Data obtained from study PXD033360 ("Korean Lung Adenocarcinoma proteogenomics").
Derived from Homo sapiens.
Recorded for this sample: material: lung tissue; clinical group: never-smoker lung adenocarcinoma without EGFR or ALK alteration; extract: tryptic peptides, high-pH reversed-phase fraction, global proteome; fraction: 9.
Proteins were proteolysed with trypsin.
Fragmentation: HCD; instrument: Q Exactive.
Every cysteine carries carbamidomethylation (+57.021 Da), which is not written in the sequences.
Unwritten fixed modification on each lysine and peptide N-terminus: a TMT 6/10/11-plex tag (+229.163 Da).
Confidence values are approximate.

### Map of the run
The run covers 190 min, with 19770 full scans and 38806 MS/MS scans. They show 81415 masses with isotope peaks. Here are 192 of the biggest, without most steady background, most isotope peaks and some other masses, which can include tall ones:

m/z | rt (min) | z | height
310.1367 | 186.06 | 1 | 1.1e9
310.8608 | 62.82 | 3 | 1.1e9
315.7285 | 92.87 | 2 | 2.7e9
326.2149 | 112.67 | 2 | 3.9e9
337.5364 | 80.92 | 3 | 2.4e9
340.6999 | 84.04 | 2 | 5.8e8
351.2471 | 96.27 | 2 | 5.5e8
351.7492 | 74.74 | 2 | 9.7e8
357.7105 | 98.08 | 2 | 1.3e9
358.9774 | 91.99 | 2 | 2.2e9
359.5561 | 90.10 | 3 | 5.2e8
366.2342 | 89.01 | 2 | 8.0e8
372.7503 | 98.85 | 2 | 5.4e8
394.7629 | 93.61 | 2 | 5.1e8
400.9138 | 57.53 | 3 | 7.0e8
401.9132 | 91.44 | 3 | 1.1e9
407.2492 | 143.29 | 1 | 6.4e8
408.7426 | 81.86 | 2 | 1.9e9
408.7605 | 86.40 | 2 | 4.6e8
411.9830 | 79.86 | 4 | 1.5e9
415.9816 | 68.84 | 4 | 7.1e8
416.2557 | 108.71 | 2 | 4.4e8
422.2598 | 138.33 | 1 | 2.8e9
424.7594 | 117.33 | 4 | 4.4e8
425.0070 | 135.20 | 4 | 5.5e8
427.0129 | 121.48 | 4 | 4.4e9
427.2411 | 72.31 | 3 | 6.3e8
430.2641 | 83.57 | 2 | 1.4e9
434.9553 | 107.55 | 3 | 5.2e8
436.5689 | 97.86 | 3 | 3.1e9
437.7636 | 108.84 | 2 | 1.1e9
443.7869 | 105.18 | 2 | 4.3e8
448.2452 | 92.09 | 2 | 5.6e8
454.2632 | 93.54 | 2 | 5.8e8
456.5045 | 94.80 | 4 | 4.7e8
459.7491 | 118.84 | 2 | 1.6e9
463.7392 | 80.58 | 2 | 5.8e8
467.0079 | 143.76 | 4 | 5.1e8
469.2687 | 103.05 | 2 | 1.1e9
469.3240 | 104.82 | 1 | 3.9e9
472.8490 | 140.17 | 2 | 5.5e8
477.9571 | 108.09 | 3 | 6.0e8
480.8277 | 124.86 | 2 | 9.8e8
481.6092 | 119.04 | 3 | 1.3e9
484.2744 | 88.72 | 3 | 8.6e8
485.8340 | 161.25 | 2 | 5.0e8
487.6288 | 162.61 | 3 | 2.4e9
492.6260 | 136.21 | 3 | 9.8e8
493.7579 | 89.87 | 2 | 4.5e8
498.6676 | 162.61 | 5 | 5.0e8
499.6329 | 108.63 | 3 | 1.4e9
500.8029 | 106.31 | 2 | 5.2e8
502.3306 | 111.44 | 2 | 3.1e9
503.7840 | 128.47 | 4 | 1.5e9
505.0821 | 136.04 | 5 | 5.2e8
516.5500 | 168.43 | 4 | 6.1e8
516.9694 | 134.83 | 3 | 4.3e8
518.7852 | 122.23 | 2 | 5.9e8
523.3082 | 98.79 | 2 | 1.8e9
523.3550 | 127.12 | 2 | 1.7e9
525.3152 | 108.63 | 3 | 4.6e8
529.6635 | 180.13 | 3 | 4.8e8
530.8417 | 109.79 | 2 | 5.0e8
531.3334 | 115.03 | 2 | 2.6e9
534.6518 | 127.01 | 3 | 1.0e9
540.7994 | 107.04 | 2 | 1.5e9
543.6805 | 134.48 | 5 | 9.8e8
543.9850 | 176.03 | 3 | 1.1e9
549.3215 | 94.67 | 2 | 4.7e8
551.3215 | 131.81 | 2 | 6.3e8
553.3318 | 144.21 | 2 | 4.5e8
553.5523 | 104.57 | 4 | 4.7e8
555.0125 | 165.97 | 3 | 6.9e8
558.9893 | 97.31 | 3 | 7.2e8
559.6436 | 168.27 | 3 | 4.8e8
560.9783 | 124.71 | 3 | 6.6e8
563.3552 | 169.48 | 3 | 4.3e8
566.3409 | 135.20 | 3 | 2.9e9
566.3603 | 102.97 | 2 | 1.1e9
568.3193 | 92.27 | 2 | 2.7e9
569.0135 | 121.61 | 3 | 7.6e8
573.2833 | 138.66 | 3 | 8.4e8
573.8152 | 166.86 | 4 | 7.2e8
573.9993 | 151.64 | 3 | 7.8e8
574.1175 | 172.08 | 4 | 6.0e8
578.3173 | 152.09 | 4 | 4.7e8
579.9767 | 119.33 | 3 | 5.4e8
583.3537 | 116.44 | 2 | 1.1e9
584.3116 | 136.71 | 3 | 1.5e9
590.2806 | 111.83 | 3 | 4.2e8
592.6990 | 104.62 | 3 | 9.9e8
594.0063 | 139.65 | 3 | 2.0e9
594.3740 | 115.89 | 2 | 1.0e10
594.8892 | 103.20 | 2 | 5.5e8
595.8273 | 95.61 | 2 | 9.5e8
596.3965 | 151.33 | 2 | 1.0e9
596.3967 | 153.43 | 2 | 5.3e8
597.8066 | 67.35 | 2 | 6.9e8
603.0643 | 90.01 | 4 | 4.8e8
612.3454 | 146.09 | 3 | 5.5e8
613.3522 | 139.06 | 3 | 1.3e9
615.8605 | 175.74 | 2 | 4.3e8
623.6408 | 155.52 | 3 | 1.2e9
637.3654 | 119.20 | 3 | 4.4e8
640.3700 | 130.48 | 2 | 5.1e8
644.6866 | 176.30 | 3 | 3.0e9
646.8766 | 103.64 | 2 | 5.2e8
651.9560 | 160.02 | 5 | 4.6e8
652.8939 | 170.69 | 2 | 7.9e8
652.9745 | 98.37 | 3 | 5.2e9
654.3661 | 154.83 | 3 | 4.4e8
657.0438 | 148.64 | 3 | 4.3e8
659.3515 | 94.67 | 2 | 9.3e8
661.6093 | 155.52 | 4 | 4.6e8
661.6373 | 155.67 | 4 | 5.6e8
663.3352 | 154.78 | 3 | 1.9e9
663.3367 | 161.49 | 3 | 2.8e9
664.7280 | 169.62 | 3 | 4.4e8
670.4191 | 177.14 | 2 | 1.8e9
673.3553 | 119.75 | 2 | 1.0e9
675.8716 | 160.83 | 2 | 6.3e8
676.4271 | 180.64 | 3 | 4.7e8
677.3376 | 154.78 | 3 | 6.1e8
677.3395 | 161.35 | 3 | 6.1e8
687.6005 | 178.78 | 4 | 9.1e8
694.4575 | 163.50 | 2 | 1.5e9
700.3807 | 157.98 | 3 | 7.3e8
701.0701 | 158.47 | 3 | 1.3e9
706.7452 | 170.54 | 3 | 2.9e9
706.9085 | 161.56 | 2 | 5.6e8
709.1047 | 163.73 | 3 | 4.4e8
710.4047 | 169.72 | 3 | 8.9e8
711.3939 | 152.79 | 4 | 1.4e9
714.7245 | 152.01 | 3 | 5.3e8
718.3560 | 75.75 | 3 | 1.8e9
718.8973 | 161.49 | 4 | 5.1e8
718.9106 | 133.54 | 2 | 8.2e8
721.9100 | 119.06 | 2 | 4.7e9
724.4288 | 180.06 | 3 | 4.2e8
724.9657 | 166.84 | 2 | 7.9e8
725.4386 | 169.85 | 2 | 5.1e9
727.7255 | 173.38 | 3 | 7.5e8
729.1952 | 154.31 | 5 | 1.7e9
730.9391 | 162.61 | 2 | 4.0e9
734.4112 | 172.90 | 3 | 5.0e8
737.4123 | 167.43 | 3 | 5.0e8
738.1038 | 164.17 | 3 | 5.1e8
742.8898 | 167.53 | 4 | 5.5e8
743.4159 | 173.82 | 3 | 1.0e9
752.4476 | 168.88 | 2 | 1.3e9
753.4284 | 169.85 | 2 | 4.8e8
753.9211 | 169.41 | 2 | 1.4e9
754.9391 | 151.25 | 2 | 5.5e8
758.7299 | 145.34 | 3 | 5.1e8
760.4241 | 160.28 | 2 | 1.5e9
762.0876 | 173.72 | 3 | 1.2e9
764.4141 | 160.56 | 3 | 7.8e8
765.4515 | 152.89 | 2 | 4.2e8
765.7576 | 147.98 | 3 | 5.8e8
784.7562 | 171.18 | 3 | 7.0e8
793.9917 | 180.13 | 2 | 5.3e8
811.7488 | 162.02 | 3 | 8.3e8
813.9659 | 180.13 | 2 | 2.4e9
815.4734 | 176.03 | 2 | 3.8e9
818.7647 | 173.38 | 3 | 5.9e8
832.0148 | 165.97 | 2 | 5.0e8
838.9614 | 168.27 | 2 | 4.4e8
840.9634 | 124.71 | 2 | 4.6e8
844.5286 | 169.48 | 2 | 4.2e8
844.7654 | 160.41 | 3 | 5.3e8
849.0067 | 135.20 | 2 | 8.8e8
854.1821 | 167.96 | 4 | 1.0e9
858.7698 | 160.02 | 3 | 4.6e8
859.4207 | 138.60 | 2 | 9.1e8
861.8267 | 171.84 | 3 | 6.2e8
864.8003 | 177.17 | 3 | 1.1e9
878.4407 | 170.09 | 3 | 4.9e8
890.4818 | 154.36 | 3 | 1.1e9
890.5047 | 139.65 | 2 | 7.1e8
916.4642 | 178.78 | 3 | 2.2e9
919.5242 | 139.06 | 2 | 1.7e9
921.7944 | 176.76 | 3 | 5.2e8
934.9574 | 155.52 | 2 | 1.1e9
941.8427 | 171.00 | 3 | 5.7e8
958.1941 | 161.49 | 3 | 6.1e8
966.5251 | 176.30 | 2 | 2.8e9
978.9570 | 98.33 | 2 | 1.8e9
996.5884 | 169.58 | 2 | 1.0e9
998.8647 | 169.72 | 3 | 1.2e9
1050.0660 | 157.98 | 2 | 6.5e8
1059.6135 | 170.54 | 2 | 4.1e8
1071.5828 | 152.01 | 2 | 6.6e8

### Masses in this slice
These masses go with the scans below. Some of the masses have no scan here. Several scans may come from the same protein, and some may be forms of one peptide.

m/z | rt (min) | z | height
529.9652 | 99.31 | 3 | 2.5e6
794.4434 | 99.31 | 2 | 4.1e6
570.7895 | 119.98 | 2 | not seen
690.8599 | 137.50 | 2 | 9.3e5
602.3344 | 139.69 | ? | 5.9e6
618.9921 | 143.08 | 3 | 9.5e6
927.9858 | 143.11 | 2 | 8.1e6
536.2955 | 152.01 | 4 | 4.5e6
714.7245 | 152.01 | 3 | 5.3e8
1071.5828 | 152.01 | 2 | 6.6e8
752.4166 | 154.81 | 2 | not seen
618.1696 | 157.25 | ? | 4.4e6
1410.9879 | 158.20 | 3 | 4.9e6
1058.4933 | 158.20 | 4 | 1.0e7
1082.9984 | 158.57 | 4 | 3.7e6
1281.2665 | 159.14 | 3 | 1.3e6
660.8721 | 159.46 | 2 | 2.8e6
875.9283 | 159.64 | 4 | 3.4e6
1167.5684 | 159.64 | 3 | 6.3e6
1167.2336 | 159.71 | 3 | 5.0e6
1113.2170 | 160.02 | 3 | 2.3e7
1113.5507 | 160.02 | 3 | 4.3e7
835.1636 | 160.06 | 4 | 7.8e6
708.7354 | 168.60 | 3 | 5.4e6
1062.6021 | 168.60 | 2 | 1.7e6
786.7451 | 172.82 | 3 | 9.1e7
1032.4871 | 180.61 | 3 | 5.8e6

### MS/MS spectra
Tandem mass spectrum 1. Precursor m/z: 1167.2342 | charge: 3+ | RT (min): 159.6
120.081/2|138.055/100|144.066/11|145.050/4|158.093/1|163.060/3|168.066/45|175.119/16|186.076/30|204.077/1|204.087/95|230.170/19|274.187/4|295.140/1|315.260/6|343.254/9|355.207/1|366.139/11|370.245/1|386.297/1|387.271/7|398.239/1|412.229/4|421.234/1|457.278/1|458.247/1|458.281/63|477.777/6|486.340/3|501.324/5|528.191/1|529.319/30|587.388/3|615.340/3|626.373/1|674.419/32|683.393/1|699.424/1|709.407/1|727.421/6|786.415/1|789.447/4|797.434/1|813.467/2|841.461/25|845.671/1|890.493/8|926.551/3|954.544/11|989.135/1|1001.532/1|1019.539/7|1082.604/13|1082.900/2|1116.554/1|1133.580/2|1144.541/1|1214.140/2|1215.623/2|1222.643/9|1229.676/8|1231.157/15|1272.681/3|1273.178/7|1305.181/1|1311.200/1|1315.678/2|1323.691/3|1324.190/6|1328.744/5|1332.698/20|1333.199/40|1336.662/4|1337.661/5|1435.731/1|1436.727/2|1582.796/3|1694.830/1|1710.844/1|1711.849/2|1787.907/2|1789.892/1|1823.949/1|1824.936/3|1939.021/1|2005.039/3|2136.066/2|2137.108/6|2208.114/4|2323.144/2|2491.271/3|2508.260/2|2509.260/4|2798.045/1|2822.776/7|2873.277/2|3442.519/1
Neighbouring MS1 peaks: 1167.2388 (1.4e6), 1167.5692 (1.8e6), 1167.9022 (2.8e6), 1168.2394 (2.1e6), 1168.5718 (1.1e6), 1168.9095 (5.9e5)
Candidate peptides: {"LDAPTNLQFVNETDSTVLVR plus an N-glycan near 1038 Da; its composition is open": 0.90}
Assignments: {"120.081": "F immonium", "138.055": "HexNAc fragment", "144.066": "HexNAc fragment", "158.093": "y1-17", "168.066": "HexNAc-2H2O", "175.119": "y1", "186.076": "HexNAc-H2O", "204.087": "HexNAc", "230.170": "tag ion", "274.187": "y2", "315.260": "a1", "343.254": "b1", "366.139": "HexHexNAc", "370.245": "y3-17", "387.271": "y3", "458.281": "b2", "486.340": "y4", "501.324": "a3", "528.191": "Hex2HexNAc", "529.319": "b3", "587.388": "y5", "626.373": "b4", "674.419": "y6", "699.424": "a5", "709.407": "b5-18", "727.421": "b5", "789.447": "y7", "813.467": "a6", "841.461": "b6", "890.493": "y8", "926.551": "a7", "954.544": "b7", "1001.532": "y9-18", "1019.539": "y9", "1082.604": "b8", "1116.554": "y10-17", "1133.580": "y10", "1215.623": "y11-17", "1229.676": "b9", "1231.157": "Y0^2+", "1328.744": "b10", "1332.698": "Y1^2+", "1333.199": "Y1^2+ 13C", "1787.907": "b14"}

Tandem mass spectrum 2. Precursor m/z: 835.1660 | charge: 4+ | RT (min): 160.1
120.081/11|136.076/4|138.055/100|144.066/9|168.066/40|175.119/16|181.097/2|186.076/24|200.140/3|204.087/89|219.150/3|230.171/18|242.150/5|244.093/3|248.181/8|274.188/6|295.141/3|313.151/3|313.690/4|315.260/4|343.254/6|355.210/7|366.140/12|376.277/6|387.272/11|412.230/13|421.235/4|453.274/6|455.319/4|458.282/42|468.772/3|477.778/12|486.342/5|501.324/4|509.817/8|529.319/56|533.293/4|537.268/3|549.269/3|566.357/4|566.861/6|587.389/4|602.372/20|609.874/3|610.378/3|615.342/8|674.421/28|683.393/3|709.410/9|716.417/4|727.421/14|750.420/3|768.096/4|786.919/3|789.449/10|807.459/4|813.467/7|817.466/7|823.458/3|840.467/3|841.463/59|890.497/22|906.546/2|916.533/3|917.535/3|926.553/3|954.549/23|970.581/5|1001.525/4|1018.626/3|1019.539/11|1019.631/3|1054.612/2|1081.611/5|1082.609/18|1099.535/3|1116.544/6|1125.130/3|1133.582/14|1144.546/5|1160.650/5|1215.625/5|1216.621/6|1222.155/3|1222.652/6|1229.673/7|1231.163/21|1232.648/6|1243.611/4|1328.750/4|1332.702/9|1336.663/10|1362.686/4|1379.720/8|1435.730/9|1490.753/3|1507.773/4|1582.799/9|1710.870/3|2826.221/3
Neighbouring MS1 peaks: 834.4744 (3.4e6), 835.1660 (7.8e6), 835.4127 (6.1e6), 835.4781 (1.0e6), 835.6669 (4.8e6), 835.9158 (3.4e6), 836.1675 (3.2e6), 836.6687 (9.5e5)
Candidate peptides: {"LDAPTNLQFVNETDSTVLVR with an N-glycan of about 876 Da, composition not settled": 0.90}
Assignments: {"120.081": "F immonium", "138.055": "HexNAc fragment", "144.066": "HexNAc fragment", "168.066": "HexNAc-2H2O", "175.119": "y1", "186.076": "HexNAc-H2O", "204.087": "HexNAc", "230.171": "tag ion", "242.150": "int(LQ)", "244.093": "int(NE)", "274.188": "y2", "295.141": "int(PTN-18)", "313.151": "int(PTN)", "315.260": "a1", "343.254": "b1", "366.140": "HexHexNAc", "387.272": "y3", "458.282": "b2", "486.342": "y4", "501.324": "a3", "529.319": "b3", "587.389": "y5", "674.421": "y6", "709.410": "b5-18", "727.421": "b5", "789.449": "y7", "813.467": "a6", "823.458": "b6-18", "841.463": "b6", "890.497": "y8", "926.553": "a7", "954.549": "b7", "1001.525": "y9-18", "1019.539": "y9", "1054.612": "a8", "1082.609": "b8", "1133.582": "y10", "1215.625": "y11-17", "1216.621": "y11-17 13C", "1229.673": "b9", "1231.163": "Y0^2+", "1232.648": "y11", "1328.750": "b10", "1332.702": "Y1^2+", "1362.686": "y12-17", "1379.720": "y12", "1490.753": "y13-17", "1507.773": "y13"}

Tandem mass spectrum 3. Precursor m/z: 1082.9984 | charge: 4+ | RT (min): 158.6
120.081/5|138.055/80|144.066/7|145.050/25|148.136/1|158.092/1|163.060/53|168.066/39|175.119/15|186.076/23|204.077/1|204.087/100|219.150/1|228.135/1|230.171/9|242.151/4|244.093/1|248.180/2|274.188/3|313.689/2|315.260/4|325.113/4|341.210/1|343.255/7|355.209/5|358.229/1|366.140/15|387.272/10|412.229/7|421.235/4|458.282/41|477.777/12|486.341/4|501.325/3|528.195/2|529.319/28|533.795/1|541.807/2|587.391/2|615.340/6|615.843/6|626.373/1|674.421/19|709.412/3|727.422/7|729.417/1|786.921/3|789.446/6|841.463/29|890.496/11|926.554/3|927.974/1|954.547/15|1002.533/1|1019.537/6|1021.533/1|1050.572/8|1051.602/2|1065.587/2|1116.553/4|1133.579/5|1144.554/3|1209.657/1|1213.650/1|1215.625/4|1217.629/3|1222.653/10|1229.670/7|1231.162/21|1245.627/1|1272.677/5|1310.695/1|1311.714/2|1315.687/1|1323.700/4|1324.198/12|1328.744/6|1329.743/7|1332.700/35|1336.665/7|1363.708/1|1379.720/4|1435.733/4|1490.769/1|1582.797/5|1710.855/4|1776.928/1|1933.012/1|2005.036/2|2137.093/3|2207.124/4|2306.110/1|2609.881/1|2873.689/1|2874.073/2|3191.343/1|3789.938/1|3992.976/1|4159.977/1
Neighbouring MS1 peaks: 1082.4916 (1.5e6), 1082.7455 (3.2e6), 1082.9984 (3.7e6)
Candidate peptides: {"LDAPTNLQFVNETDSTVLVR, glycosylated (about 1867 Da of glycan, composition uncertain), taking the precursor as the M+1 isotope peak": 0.90}
Assignments: {"120.081": "F immonium", "138.055": "HexNAc fragment", "144.066": "HexNAc fragment", "158.092": "y1-17", "168.066": "HexNAc-2H2O", "175.119": "y1", "186.076": "HexNAc-H2O", "204.087": "HexNAc", "228.135": "int(NL)", "230.171": "tag ion", "242.151": "int(LQ)", "244.093": "int(NE)", "274.188": "y2", "315.260": "a1", "343.255": "b1", "366.140": "HexHexNAc", "387.272": "y3", "458.282": "b2", "486.341": "y4", "501.325": "a3", "528.195": "Hex2HexNAc", "529.319": "b3", "587.391": "y5", "626.373": "b4", "674.421": "y6", "709.412": "b5-18", "727.422": "b5", "789.446": "y7", "841.463": "b6", "890.496": "y8", "926.554": "a7", "954.547": "b7", "1002.533": "y18^2+", "1019.537": "y9", "1065.587": "b8-17", "1116.553": "y10-17", "1133.579": "y10", "1215.625": "y11-17", "1229.670": "b9", "1231.162": "Y0^2+", "1311.714": "b10-17", "1328.744": "b10", "1329.743": "b10 13C", "1332.700": "Y1^2+", "1379.720": "y12", "1933.012": "y17"}

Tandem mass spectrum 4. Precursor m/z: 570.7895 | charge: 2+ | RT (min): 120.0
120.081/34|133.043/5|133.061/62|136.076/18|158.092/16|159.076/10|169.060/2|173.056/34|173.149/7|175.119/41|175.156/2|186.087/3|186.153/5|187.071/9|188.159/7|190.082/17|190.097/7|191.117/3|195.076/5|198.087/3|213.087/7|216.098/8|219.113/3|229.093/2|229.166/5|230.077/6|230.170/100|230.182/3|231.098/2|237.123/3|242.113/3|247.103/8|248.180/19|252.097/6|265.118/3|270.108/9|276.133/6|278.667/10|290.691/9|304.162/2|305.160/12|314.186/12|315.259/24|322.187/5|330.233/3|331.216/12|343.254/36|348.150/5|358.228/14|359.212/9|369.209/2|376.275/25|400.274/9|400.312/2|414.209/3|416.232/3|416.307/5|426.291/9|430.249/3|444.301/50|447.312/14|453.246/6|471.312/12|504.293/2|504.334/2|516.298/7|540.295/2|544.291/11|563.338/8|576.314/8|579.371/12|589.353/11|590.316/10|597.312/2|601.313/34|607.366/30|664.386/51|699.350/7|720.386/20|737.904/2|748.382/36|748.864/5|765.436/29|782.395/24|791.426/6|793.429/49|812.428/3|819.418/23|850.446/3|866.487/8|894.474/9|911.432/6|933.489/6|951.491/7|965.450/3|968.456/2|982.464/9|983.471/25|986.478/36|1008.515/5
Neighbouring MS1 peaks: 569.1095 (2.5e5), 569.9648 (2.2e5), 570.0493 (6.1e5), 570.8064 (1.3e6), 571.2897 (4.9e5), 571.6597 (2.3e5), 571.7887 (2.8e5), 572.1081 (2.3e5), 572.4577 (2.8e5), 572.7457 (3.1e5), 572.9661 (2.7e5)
Candidate peptides: {"ITYGETGGN": 0.99}
Assignments: {"133.061": "y1", "136.076": "Y immonium", "173.056": "y2-17", "190.082": "y2", "198.087": "int(TGG-18)", "216.098": "int(TGG)", "229.093": "y3-18", "230.077": "y3-17", "230.170": "tag ion", "247.103": "y3", "315.259": "a1", "343.254": "b1", "348.150": "y4", "416.307": "a2", "426.291": "b2-18", "444.301": "b2", "579.371": "a3", "589.353": "b3-18", "607.366": "b3", "664.386": "b4", "765.436": "a5", "793.429": "b5", "866.487": "a6", "894.474": "b6", "933.489": "b7-18", "951.491": "b7", "1008.515": "b8"}

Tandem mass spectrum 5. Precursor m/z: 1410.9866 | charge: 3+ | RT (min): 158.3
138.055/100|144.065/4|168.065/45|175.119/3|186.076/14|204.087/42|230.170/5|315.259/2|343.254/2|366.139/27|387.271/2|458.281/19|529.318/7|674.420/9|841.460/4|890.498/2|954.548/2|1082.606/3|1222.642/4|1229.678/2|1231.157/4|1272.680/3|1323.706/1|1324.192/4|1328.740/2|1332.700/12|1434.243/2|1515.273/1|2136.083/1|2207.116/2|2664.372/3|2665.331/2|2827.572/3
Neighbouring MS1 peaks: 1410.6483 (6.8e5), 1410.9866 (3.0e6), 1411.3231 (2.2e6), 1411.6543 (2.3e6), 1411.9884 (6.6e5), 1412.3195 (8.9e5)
Candidate peptides: {"LDAPTNLQFVNETDSTVLVR carrying about 1769 Da of N-glycan of unsettled composition, taking the precursor as the M+1 isotope peak": 0.90}
Assignments: {"138.055": "HexNAc fragment", "144.065": "HexNAc fragment", "168.065": "HexNAc-2H2O", "175.119": "y1", "186.076": "HexNAc-H2O", "204.087": "HexNAc", "230.170": "tag ion", "315.259": "a1", "343.254": "b1", "366.139": "HexHexNAc", "387.271": "y3", "458.281": "b2", "529.318": "b3", "674.420": "y6", "841.460": "b6", "890.498": "y8", "954.548": "b7", "1082.606": "b8", "1229.678": "b9", "1231.157": "Y0^2+", "1328.740": "b10", "1332.700": "Y1^2+", "1434.243": "Y2^2+", "1515.273": "Y3^2+", "2664.372": "Y1"}

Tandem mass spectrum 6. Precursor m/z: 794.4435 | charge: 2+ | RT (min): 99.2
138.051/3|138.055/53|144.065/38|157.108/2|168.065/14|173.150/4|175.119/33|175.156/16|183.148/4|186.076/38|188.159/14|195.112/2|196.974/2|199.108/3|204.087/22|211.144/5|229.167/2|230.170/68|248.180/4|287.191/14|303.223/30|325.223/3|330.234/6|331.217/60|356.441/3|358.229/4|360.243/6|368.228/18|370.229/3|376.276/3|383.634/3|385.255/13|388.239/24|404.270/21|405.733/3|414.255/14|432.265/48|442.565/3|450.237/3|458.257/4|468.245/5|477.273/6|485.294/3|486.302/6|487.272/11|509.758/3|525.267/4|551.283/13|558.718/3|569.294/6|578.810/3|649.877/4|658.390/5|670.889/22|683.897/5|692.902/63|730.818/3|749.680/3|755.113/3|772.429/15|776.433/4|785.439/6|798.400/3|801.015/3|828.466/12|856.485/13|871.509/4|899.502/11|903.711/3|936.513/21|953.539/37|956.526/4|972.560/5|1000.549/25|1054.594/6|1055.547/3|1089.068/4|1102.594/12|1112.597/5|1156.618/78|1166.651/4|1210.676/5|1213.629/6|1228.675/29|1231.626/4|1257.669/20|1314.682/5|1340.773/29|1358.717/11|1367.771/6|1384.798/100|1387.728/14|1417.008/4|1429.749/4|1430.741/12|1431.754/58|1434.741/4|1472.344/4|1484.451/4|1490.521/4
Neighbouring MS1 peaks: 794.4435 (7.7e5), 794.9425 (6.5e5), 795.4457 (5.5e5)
Candidate peptides: {"TTPPTTATPIR plus O-linked sugar of composition HexNAc1 (+203.079 Da), site not determined": 0.90}
Assignments: {"138.055": "HexNAc fragment", "144.065": "HexNAc fragment", "157.108": "y1-18", "168.065": "HexNAc-2H2O", "175.119": "y1", "183.148": "int(PI-28)", "186.076": "HexNAc-H2O", "195.112": "int(PP)", "199.108": "int(TP)", "204.087": "HexNAc", "211.144": "int(PI)", "230.170": "tag ion", "303.223": "a1", "331.217": "b1", "368.228": "y3-17", "385.255": "y3", "404.270": "a2", "414.255": "b2-18", "432.265": "b2", "468.245": "int(PPTTA)", "477.273": "y9^2+", "486.302": "y4", "569.294": "int(PPTTAT)", "658.390": "y6", "692.902": "Y0^2+", "828.466": "b6", "856.485": "y8", "871.509": "a7", "899.502": "b7", "936.513": "y9-17", "953.539": "y9", "972.560": "a8", "1000.549": "b8", "1054.594": "y10", "1210.676": "b10", "1384.798": "Y0"}

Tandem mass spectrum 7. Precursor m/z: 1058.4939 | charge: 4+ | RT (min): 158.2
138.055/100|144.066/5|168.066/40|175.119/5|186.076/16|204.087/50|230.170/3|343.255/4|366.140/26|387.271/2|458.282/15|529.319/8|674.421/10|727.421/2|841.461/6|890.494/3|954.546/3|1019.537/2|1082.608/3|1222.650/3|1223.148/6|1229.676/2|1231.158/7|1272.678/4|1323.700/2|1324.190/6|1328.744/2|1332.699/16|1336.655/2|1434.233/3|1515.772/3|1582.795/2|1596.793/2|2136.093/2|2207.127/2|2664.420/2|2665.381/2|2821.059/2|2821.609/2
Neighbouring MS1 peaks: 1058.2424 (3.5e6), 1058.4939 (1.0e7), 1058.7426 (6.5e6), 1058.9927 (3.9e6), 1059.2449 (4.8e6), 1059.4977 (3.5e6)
Candidate peptides: {"LDAPTNLQFVNETDSTVLVR with an N-glycan of about 1769 Da, composition not settled, taking the precursor as the M+1 isotope peak": 0.90}
Assignments: {"138.055": "HexNAc fragment", "144.066": "HexNAc fragment", "168.066": "HexNAc-2H2O", "175.119": "y1", "186.076": "HexNAc-H2O", "204.087": "HexNAc", "230.170": "tag ion", "343.255": "b1", "366.140": "HexHexNAc", "387.271": "y3", "458.282": "b2", "529.319": "b3", "674.421": "y6", "727.421": "b5", "841.461": "b6", "890.494": "y8", "954.546": "b7", "1019.537": "y9", "1082.608": "b8", "1229.676": "b9", "1231.158": "Y0^2+", "1328.744": "b10", "1332.699": "Y1^2+", "1434.233": "Y2^2+", "2664.420": "Y1"}

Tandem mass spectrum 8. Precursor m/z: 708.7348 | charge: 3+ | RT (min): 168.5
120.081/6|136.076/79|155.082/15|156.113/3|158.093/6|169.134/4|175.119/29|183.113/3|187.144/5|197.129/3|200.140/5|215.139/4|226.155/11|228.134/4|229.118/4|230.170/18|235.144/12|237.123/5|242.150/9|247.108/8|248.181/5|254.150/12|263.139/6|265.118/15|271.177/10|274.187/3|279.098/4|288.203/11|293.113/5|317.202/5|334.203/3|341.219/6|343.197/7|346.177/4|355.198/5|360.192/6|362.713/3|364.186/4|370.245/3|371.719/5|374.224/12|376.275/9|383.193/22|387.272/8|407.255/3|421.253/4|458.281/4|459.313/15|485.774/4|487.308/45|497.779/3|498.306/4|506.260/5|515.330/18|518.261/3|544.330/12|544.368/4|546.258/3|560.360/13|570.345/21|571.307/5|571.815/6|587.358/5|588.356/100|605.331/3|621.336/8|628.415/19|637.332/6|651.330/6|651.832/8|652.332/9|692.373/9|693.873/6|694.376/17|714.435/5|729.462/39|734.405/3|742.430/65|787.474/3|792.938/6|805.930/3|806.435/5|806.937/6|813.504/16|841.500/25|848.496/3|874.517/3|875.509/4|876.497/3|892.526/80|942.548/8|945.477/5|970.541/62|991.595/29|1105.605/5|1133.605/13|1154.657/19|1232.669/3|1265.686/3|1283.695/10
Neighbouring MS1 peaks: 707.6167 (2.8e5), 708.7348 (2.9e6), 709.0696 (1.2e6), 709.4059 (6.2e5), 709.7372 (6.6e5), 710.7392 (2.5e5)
Candidate peptides: {"SGLTPGVEYVYTIQVLR": 0.99}
Assignments: {"136.076": "Y immonium", "155.082": "int(PG)", "158.093": "y1-17", "175.119": "y1", "187.144": "int(LT-28)", "197.129": "int(LT-18)", "200.140": "int(QV-28)", "215.139": "int(LT)", "228.134": "int(QV)", "229.118": "int(VE)", "230.170": "tag ion", "235.144": "int(YV-28)", "237.123": "int(YT-28)", "242.150": "int(IQ)", "247.108": "int(YT-18)", "254.150": "int(PGV)", "263.139": "int(YV)", "265.118": "int(YT)", "271.177": "y2-17", "288.203": "y2", "293.113": "int(EY)", "317.202": "b1", "341.219": "int(IQV)", "343.197": "int(TIQ)", "346.177": "int(VYT-18)", "355.198": "int(TPGV)", "364.186": "int(VYT)", "370.245": "y3-17", "374.224": "b2", "383.193": "int(PGVE)", "387.272": "y3", "459.313": "a3", "487.308": "b3", "498.306": "y4-17", "506.260": "int(YTIQ)", "515.330": "y4", "546.258": "int(PGVEY)", "560.360": "a4", "570.345": "b4-18", "588.356": "b4", "628.415": "y5", "714.435": "a6", "729.462": "y6", "742.430": "b6", "813.504": "a7", "841.500": "b7", "874.517": "y7-18", "892.526": "y7", "942.548": "a8", "970.541": "b8", "991.595": "y8", "1105.605": "a9", "1133.605": "b9", "1154.657": "y9", "1232.669": "b10", "1265.686": "y10-18", "1283.695": "y10"}

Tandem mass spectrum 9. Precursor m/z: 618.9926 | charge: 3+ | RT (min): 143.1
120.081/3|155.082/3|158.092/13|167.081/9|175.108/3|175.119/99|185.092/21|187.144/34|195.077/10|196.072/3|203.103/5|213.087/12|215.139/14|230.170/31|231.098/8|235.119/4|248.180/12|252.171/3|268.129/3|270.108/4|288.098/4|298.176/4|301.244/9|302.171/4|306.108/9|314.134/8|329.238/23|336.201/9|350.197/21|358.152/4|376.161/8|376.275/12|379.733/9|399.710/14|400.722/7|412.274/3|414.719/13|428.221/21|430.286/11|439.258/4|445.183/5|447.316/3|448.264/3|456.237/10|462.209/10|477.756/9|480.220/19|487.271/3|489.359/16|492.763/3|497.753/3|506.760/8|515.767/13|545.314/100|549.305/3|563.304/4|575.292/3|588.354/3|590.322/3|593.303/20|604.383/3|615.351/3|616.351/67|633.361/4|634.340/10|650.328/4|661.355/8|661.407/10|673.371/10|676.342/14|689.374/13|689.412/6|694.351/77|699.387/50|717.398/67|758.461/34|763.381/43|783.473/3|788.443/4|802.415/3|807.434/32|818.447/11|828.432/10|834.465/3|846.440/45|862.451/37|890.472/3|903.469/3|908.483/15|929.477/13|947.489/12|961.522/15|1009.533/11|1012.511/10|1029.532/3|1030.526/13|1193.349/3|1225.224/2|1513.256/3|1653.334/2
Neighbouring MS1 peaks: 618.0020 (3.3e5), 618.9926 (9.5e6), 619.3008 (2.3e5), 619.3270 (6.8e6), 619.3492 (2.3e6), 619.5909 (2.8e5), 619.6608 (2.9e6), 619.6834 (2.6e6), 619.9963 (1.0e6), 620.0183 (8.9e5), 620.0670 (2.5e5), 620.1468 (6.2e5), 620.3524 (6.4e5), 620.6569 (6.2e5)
Candidate peptides: {"VTDATETTITISW[Dioxidation]R": 0.90}
Assignments: {"158.092": "y1-17", "175.108": "int(TT-28)", "175.119": "y1", "185.092": "int(TT-18)", "187.144": "int(TI-28)", "203.103": "int(TT)", "213.087": "int(TE-18)", "215.139": "int(TI)", "230.170": "tag ion", "231.098": "int(TE)", "288.098": "int(SW[Dioxidation]-18)", "301.244": "a1", "302.171": "int(TIS)", "306.108": "int(SW[Dioxidation])", "329.238": "b1", "376.161": "y2-17", "412.274": "b2-18", "430.286": "b2", "462.209": "y3-18", "480.220": "y3", "545.314": "b3", "575.292": "y4-18", "588.354": "a4", "593.303": "y4", "616.351": "b4", "676.342": "y5-18", "694.351": "y5", "699.387": "b5-18", "717.398": "b5", "807.434": "y6", "818.447": "a6", "828.432": "b6-18", "846.440": "b6", "890.472": "y7-18", "908.483": "y7", "929.477": "b7-18", "947.489": "b7", "1009.533": "y8", "1030.526": "b8-18"}

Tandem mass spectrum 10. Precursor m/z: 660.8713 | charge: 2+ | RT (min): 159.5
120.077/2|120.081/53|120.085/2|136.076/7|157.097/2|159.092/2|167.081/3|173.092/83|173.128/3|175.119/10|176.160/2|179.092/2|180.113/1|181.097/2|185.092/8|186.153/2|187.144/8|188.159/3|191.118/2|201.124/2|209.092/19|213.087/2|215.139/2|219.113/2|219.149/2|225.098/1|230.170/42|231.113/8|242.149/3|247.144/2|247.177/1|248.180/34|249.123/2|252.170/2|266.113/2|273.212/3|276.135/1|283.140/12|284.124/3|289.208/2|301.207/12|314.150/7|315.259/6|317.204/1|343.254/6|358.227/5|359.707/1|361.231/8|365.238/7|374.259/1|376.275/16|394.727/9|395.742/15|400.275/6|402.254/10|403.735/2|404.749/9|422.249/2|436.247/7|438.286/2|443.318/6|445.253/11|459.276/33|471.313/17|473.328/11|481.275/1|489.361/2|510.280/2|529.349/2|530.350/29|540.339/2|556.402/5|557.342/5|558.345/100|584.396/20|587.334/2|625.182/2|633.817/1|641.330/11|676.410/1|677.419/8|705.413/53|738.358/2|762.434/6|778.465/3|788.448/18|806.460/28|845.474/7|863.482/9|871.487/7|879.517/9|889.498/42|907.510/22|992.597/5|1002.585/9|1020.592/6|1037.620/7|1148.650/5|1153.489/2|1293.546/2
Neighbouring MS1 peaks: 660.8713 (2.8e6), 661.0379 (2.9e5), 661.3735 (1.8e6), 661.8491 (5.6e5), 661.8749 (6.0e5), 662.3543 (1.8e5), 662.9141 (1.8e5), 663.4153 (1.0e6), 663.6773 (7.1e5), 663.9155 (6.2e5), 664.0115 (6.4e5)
Candidate peptides: {"ATGVFTTLQPG": 0.99}
Assignments: {"120.081": "F immonium", "157.097": "int(GV)", "173.092": "y2", "187.144": "int(TL-28)", "215.139": "int(TL)", "219.149": "int(VF-28)", "230.170": "tag ion", "231.113": "int(FT-18)", "242.149": "int(LQ)", "247.144": "int(VF)", "249.123": "int(FT)", "273.212": "a1", "283.140": "y3-18", "284.124": "y3-17", "301.207": "b1", "374.259": "a2", "402.254": "b2", "459.276": "b3", "530.350": "a4", "540.339": "b4-18", "558.345": "b4", "677.419": "a5", "705.413": "b5", "778.465": "a6", "788.448": "b6-18", "806.460": "b6", "879.517": "a7", "889.498": "b7-18", "907.510": "b7", "992.597": "a8", "1002.585": "b8-18", "1020.592": "b8", "1148.650": "b9"}

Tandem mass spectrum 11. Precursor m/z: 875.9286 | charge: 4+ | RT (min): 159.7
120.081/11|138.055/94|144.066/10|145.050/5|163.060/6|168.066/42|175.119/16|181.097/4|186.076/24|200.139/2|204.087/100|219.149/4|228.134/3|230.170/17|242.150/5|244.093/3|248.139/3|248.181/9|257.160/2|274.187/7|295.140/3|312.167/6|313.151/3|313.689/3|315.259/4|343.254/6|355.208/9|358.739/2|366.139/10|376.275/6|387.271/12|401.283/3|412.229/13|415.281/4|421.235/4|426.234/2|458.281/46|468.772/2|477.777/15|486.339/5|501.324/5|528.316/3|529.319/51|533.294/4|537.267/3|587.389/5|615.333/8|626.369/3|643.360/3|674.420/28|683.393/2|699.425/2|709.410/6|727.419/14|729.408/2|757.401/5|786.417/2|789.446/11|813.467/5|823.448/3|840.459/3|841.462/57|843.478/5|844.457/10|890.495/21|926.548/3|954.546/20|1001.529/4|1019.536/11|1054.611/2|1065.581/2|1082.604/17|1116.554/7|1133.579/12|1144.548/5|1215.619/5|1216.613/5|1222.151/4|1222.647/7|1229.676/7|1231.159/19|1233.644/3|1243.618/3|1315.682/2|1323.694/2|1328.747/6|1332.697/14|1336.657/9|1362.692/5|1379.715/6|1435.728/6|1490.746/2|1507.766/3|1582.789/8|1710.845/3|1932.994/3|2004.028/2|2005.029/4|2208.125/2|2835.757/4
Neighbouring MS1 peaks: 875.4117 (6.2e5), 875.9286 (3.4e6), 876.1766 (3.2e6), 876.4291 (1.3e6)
Candidate peptides: {"LDAPTNLQFVNETDSTVLVR plus an N-glycan near 1038 Da; its composition is open, taking the precursor as the M+1 isotope peak": 0.90}
Assignments: {"120.081": "F immonium", "138.055": "HexNAc fragment", "144.066": "HexNAc fragment", "168.066": "HexNAc-2H2O", "175.119": "y1", "186.076": "HexNAc-H2O", "200.139": "int(NL-28)", "204.087": "HexNAc", "228.134": "int(NL)", "230.170": "tag ion", "242.150": "int(LQ)", "244.093": "int(NE)", "257.160": "y2-17", "274.187": "y2", "295.140": "int(PTN-18)", "313.151": "int(PTN)", "315.259": "a1", "343.254": "b1", "366.139": "HexHexNAc", "387.271": "y3", "426.234": "int(PTNL)", "458.281": "b2", "486.339": "y4", "501.324": "a3", "529.319": "b3", "587.389": "y5", "626.369": "b4", "674.420": "y6", "699.425": "a5", "709.410": "b5-18", "727.419": "b5", "789.446": "y7", "813.467": "a6", "823.448": "b6-18", "841.462": "b6", "890.495": "y8", "926.548": "a7", "954.546": "b7", "1001.529": "y9-18", "1019.536": "y9", "1054.611": "a8", "1065.581": "b8-17", "1082.604": "b8", "1116.554": "y10-17", "1133.579": "y10", "1215.619": "y11-17", "1216.613": "y11-17 13C", "1229.676": "b9", "1231.159": "Y0^2+", "1328.747": "b10", "1332.697": "Y1^2+", "1362.692": "y12-17", "1379.715": "y12", "1490.746": "y13-17", "1507.766": "y13", "1932.994": "y17", "2004.028": "y18", "2005.029": "y18 13C"}

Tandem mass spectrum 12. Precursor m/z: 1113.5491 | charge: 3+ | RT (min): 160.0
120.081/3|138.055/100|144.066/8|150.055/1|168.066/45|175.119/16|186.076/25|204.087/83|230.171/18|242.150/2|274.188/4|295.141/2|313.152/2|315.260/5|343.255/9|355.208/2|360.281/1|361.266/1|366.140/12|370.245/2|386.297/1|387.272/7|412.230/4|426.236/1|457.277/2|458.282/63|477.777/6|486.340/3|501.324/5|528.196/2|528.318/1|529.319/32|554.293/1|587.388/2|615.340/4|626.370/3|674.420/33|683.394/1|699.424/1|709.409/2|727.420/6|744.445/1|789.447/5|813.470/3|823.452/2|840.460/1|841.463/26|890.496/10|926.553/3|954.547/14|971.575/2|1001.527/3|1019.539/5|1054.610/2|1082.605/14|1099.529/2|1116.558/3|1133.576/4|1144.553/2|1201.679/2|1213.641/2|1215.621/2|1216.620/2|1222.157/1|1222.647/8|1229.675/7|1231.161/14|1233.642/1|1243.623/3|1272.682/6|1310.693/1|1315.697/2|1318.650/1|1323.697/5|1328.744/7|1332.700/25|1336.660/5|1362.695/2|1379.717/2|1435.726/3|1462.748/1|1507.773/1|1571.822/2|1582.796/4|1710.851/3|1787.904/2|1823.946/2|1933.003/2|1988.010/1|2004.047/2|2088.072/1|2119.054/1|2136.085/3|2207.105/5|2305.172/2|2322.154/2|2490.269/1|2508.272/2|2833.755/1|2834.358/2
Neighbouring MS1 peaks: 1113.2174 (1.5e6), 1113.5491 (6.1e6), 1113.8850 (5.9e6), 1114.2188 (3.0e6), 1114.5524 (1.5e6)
Candidate peptides: {"LDAPTNLQFVNETDSTVLVR carrying about 876 Da of N-glycan of unsettled composition, taking the precursor as the M+1 isotope peak": 0.90}
Assignments: {"120.081": "F immonium", "138.055": "HexNAc fragment", "144.066": "HexNAc fragment", "168.066": "HexNAc-2H2O", "175.119": "y1", "186.076": "HexNAc-H2O", "204.087": "HexNAc", "230.171": "tag ion", "242.150": "int(LQ)", "274.188": "y2", "295.141": "int(PTN-18)", "313.152": "int(PTN)", "315.260": "a1", "343.255": "b1", "366.140": "HexHexNAc", "370.245": "y3-17", "387.272": "y3", "426.236": "int(PTNL)", "458.282": "b2", "486.340": "y4", "501.324": "a3", "528.196": "Hex2HexNAc", "529.319": "b3", "554.293": "int(PTNLQ)", "587.388": "y5", "626.370": "b4", "674.420": "y6", "699.424": "a5", "709.409": "b5-18", "727.420": "b5", "789.447": "y7", "813.470": "a6", "823.452": "b6-18", "841.463": "b6", "890.496": "y8", "926.553": "a7", "954.547": "b7", "1001.527": "y9-18", "1019.539": "y9", "1054.610": "a8", "1082.605": "b8", "1116.558": "y10-17", "1133.576": "y10", "1201.679": "a9", "1215.621": "y11-17", "1216.620": "y11-17 13C", "1229.675": "b9", "1231.161": "Y0^2+", "1328.744": "b10", "1332.700": "Y1^2+", "1362.695": "y12-17", "1379.717": "y12", "1507.773": "y13", "1571.822": "b12", "1787.904": "b14", "1933.003": "y17", "2004.047": "y18", "2119.054": "y19"}

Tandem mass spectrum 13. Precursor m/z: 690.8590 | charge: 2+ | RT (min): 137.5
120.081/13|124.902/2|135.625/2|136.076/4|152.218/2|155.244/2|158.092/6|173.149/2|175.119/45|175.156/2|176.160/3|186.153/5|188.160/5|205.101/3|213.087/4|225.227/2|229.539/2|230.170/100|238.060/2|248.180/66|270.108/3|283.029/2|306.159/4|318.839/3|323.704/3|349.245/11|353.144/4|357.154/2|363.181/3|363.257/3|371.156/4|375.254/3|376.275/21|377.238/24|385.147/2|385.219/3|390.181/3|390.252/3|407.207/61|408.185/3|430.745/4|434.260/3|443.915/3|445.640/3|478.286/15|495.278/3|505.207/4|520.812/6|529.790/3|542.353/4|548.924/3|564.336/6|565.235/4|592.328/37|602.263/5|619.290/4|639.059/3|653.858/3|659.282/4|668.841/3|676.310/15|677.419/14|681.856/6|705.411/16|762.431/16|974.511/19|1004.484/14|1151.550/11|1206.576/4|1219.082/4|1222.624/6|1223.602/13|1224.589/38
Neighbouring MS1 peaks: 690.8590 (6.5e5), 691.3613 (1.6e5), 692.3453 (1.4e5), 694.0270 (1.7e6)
Candidate peptides: {"FTNIGPDTMR": 0.99}
Assignments: {"120.081": "F immonium", "158.092": "y1-17", "175.119": "y1", "213.087": "int(PD)", "230.170": "tag ion", "270.108": "int(GPD)", "306.159": "y2", "349.245": "a1", "371.156": "int(GPDT)", "377.238": "b1", "390.181": "y3-17", "407.207": "y3", "478.286": "b2", "505.207": "y4-17", "564.336": "a3", "592.328": "b3", "602.263": "y5-17", "619.290": "y5", "659.282": "y6-17", "676.310": "y6", "677.419": "a4", "681.856": "precursor-18^2+", "705.411": "b4", "762.431": "b5", "974.511": "b7", "1004.484": "y9"}

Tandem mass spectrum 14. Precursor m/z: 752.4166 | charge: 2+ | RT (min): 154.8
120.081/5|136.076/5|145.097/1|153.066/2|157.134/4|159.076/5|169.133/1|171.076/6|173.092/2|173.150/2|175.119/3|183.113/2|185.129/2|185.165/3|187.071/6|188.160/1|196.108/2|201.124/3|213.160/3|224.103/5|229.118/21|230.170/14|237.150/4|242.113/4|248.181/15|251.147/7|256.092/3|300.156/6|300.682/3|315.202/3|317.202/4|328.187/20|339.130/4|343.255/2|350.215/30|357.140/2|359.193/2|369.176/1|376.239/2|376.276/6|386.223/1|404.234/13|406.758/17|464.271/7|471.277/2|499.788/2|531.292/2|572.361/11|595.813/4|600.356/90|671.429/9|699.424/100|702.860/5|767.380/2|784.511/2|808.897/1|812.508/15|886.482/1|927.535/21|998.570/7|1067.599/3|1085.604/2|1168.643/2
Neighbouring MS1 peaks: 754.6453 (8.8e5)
Candidate peptides: {"SSPVVIDASTAID": 0.90}
Assignments: {"145.097": "int(TA-28)", "157.134": "int(AI-28)", "159.076": "int(AS)", "173.092": "int(TA)", "185.129": "int(AI)", "185.165": "int(VI-28)", "187.071": "int(DA)", "213.160": "int(VI)", "229.118": "y2-18", "230.170": "tag ion", "300.156": "y3-18", "317.202": "b1", "328.187": "int(VID)", "376.239": "a2", "386.223": "b2-18", "404.234": "b2", "572.361": "a4", "600.356": "b4", "671.429": "a5", "699.424": "b5", "784.511": "a6", "812.508": "b6", "927.535": "b7", "998.570": "b8", "1067.599": "b9-18", "1085.604": "b9", "1168.643": "b10-18"}

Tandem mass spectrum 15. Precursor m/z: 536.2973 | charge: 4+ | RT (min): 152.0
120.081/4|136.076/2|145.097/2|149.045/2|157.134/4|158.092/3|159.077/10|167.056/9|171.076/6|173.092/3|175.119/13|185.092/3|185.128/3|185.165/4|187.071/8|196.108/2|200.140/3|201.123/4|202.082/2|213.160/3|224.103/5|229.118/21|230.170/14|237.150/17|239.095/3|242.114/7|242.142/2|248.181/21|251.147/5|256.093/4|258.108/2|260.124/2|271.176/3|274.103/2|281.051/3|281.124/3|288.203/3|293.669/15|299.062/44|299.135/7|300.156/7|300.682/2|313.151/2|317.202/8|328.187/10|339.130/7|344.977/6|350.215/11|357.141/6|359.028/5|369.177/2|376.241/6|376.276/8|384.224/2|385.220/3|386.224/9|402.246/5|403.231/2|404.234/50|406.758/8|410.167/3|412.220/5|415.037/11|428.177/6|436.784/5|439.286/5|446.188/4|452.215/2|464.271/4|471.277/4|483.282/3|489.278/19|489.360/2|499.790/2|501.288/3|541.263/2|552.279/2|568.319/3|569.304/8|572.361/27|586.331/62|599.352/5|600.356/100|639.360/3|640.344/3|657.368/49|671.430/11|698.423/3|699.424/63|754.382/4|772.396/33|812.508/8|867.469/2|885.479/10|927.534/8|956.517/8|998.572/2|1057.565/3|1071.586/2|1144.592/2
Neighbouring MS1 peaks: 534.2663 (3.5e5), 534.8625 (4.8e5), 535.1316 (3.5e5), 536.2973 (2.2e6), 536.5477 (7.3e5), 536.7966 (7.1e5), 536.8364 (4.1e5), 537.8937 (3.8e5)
Relative to scan 14, the neutral mass is about 638.34 Da heavier. The peaks in common include scan 14's b1, b2, b4, b5, b6, b7 and b8.
Candidate peptides: {"SSPVVIDASTAIDAPSNLR": 0.99}
Assignments: {"145.097": "int(TA-28)", "157.134": "int(AI-28)", "158.092": "y1-17", "159.077": "int(AS)", "173.092": "int(TA)", "175.119": "y1", "185.092": "int(SP)", "185.128": "int(AI)", "185.165": "int(VI-28)", "187.071": "int(DA)", "201.123": "int(ID-28)", "202.082": "int(SN)", "213.160": "int(VI)", "229.118": "int(ID)", "230.170": "tag ion", "242.114": "int(AST-18)", "256.093": "int(DAS-18)", "260.124": "int(AST)", "271.176": "y2-17", "274.103": "int(DAS)", "281.124": "int(PSN-18)", "288.203": "y2", "293.669": "y5^2+", "299.135": "int(PSN)", "300.156": "int(IDA)", "317.202": "b1", "328.187": "int(VID)", "376.241": "a2", "385.220": "y3-17", "386.224": "b2-18", "402.246": "y3", "404.234": "b2", "412.220": "int(PSNL)", "483.282": "b3-18", "489.278": "y4", "501.288": "b3", "568.319": "y5-18", "569.304": "y5-17", "572.361": "a4", "586.331": "y5", "600.356": "b4", "639.360": "y6-18", "640.344": "y6-17", "657.368": "y6", "671.430": "a5", "699.424": "b5", "754.382": "y7-18", "772.396": "y7", "812.508": "b6", "867.469": "y8-18", "885.479": "y8", "927.534": "b7", "956.517": "y9", "998.572": "b8", "1057.565": "y10", "1071.586": "precursor^2+", "1144.592": "y11"}

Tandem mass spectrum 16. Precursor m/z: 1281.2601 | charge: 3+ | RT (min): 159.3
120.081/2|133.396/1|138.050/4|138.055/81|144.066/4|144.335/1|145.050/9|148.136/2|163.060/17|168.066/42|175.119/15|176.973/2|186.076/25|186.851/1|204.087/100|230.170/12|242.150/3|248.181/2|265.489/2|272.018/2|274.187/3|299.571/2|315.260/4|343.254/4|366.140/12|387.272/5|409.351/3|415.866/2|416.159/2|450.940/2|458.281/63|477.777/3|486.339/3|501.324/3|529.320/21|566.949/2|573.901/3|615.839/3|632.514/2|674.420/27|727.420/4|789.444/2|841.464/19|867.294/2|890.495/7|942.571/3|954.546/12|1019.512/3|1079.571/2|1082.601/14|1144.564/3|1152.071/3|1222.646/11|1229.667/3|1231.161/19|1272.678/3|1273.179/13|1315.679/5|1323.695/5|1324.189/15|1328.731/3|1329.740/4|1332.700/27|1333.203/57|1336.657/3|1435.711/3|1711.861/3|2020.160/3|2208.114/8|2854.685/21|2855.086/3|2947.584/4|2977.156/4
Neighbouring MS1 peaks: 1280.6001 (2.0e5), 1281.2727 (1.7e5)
Candidate peptides: {"LDAPTNLQFVNETDSTVLVR with an N-glycan of about 1378 Da, composition not settled, taking the precursor as the M+2 isotope peak": 0.90}
Assignments: {"120.081": "F immonium", "138.055": "HexNAc fragment", "144.066": "HexNAc fragment", "168.066": "HexNAc-2H2O", "175.119": "y1", "186.076": "HexNAc-H2O", "204.087": "HexNAc", "230.170": "tag ion", "242.150": "int(LQ)", "274.187": "y2", "315.260": "a1", "343.254": "b1", "366.140": "HexHexNAc", "387.272": "y3", "458.281": "b2", "486.339": "y4", "501.324": "a3", "529.320": "b3", "674.420": "y6", "727.420": "b5", "789.444": "y7", "841.464": "b6", "890.495": "y8", "954.546": "b7", "1082.601": "b8", "1229.667": "b9", "1231.161": "Y0^2+", "1328.731": "b10", "1329.740": "b10 13C", "1332.700": "Y1^2+", "1333.203": "Y1^2+ 13C"}

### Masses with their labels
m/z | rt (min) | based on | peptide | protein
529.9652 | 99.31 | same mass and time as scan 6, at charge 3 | TTPPTTATPIR plus O-linked sugar of composition HexNAc1 (+203.079 Da), site not determined | FN1
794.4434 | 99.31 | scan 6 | TTPPTTATPIR with O-linked sugar of composition HexNAc1 (+203.079 Da); the site is not settled | FN1
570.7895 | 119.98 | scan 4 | ITYGETGGN | FN1
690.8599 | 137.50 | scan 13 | FTNIGPDTMR | FN1
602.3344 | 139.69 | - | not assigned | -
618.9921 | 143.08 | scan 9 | VTDATETTITISW[Dioxidation]R | FN1
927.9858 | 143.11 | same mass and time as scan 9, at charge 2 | VTDATETTITISW[Dioxidation]R | FN1
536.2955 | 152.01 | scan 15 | SSPVVIDASTAIDAPSNLR | FN1
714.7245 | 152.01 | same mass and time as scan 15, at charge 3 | SSPVVIDASTAIDAPSNLR | FN1
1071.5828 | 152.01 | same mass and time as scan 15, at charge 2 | SSPVVIDASTAIDAPSNLR | FN1
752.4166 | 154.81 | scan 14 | SSPVVIDASTAID | FN1
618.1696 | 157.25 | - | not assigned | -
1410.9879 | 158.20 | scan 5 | LDAPTNLQFVNETDSTVLVR with an N-glycan of about 1769 Da, composition not settled, taking the precursor as the M+1 isotope peak | FN1
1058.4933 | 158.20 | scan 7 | LDAPTNLQFVNETDSTVLVR, glycosylated (about 1769 Da of glycan, composition uncertain), taking the precursor as the M+1 isotope peak | FN1
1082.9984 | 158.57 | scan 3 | LDAPTNLQFVNETDSTVLVR, glycosylated (about 1867 Da of glycan, composition uncertain), taking the precursor as the M+1 isotope peak | FN1
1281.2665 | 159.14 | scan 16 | LDAPTNLQFVNETDSTVLVR with an N-glycan of about 1378 Da, composition not settled, taking the precursor as the M+2 isotope peak | FN1
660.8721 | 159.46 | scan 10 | ATGVFTTLQPG | FN1
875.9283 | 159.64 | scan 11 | LDAPTNLQFVNETDSTVLVR with an N-glycan of about 1038 Da, composition not settled, taking the precursor as the M+1 isotope peak | FN1
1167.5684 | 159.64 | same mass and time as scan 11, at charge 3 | LDAPTNLQFVNETDSTVLVR plus an N-glycan near 1038 Da; its composition is open, taking the precursor as the M+1 isotope peak | FN1
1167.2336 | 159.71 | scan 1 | LDAPTNLQFVNETDSTVLVR, glycosylated (about 1038 Da of glycan, composition uncertain) | FN1
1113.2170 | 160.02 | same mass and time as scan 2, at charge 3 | LDAPTNLQFVNETDSTVLVR plus an N-glycan near 876 Da; its composition is open | FN1
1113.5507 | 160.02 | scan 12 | LDAPTNLQFVNETDSTVLVR, glycosylated (about 876 Da of glycan, composition uncertain), taking the precursor as the M+1 isotope peak | FN1
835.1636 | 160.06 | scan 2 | LDAPTNLQFVNETDSTVLVR with an N-glycan of about 876 Da, composition not settled | FN1
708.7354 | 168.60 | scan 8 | SGLTPGVEYVYTIQVLR | FN1
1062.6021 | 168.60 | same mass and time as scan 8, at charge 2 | SGLTPGVEYVYTIQVLR | FN1
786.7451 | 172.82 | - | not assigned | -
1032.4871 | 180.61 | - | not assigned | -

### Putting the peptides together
- Scans 1, 2, 3, 4, 5, 6, 7, 8, 9, 10, 11, 12, 13, 14, 15 and 16: 9 peptides of Fibronectin (FN1, P02751). These scans cover residues 997-1016, 1078-1088, 1141-1157, 1366-1375, 1571-1579, 1913-1926, 1983-2001 and 2151-2161 of its 2477 residues.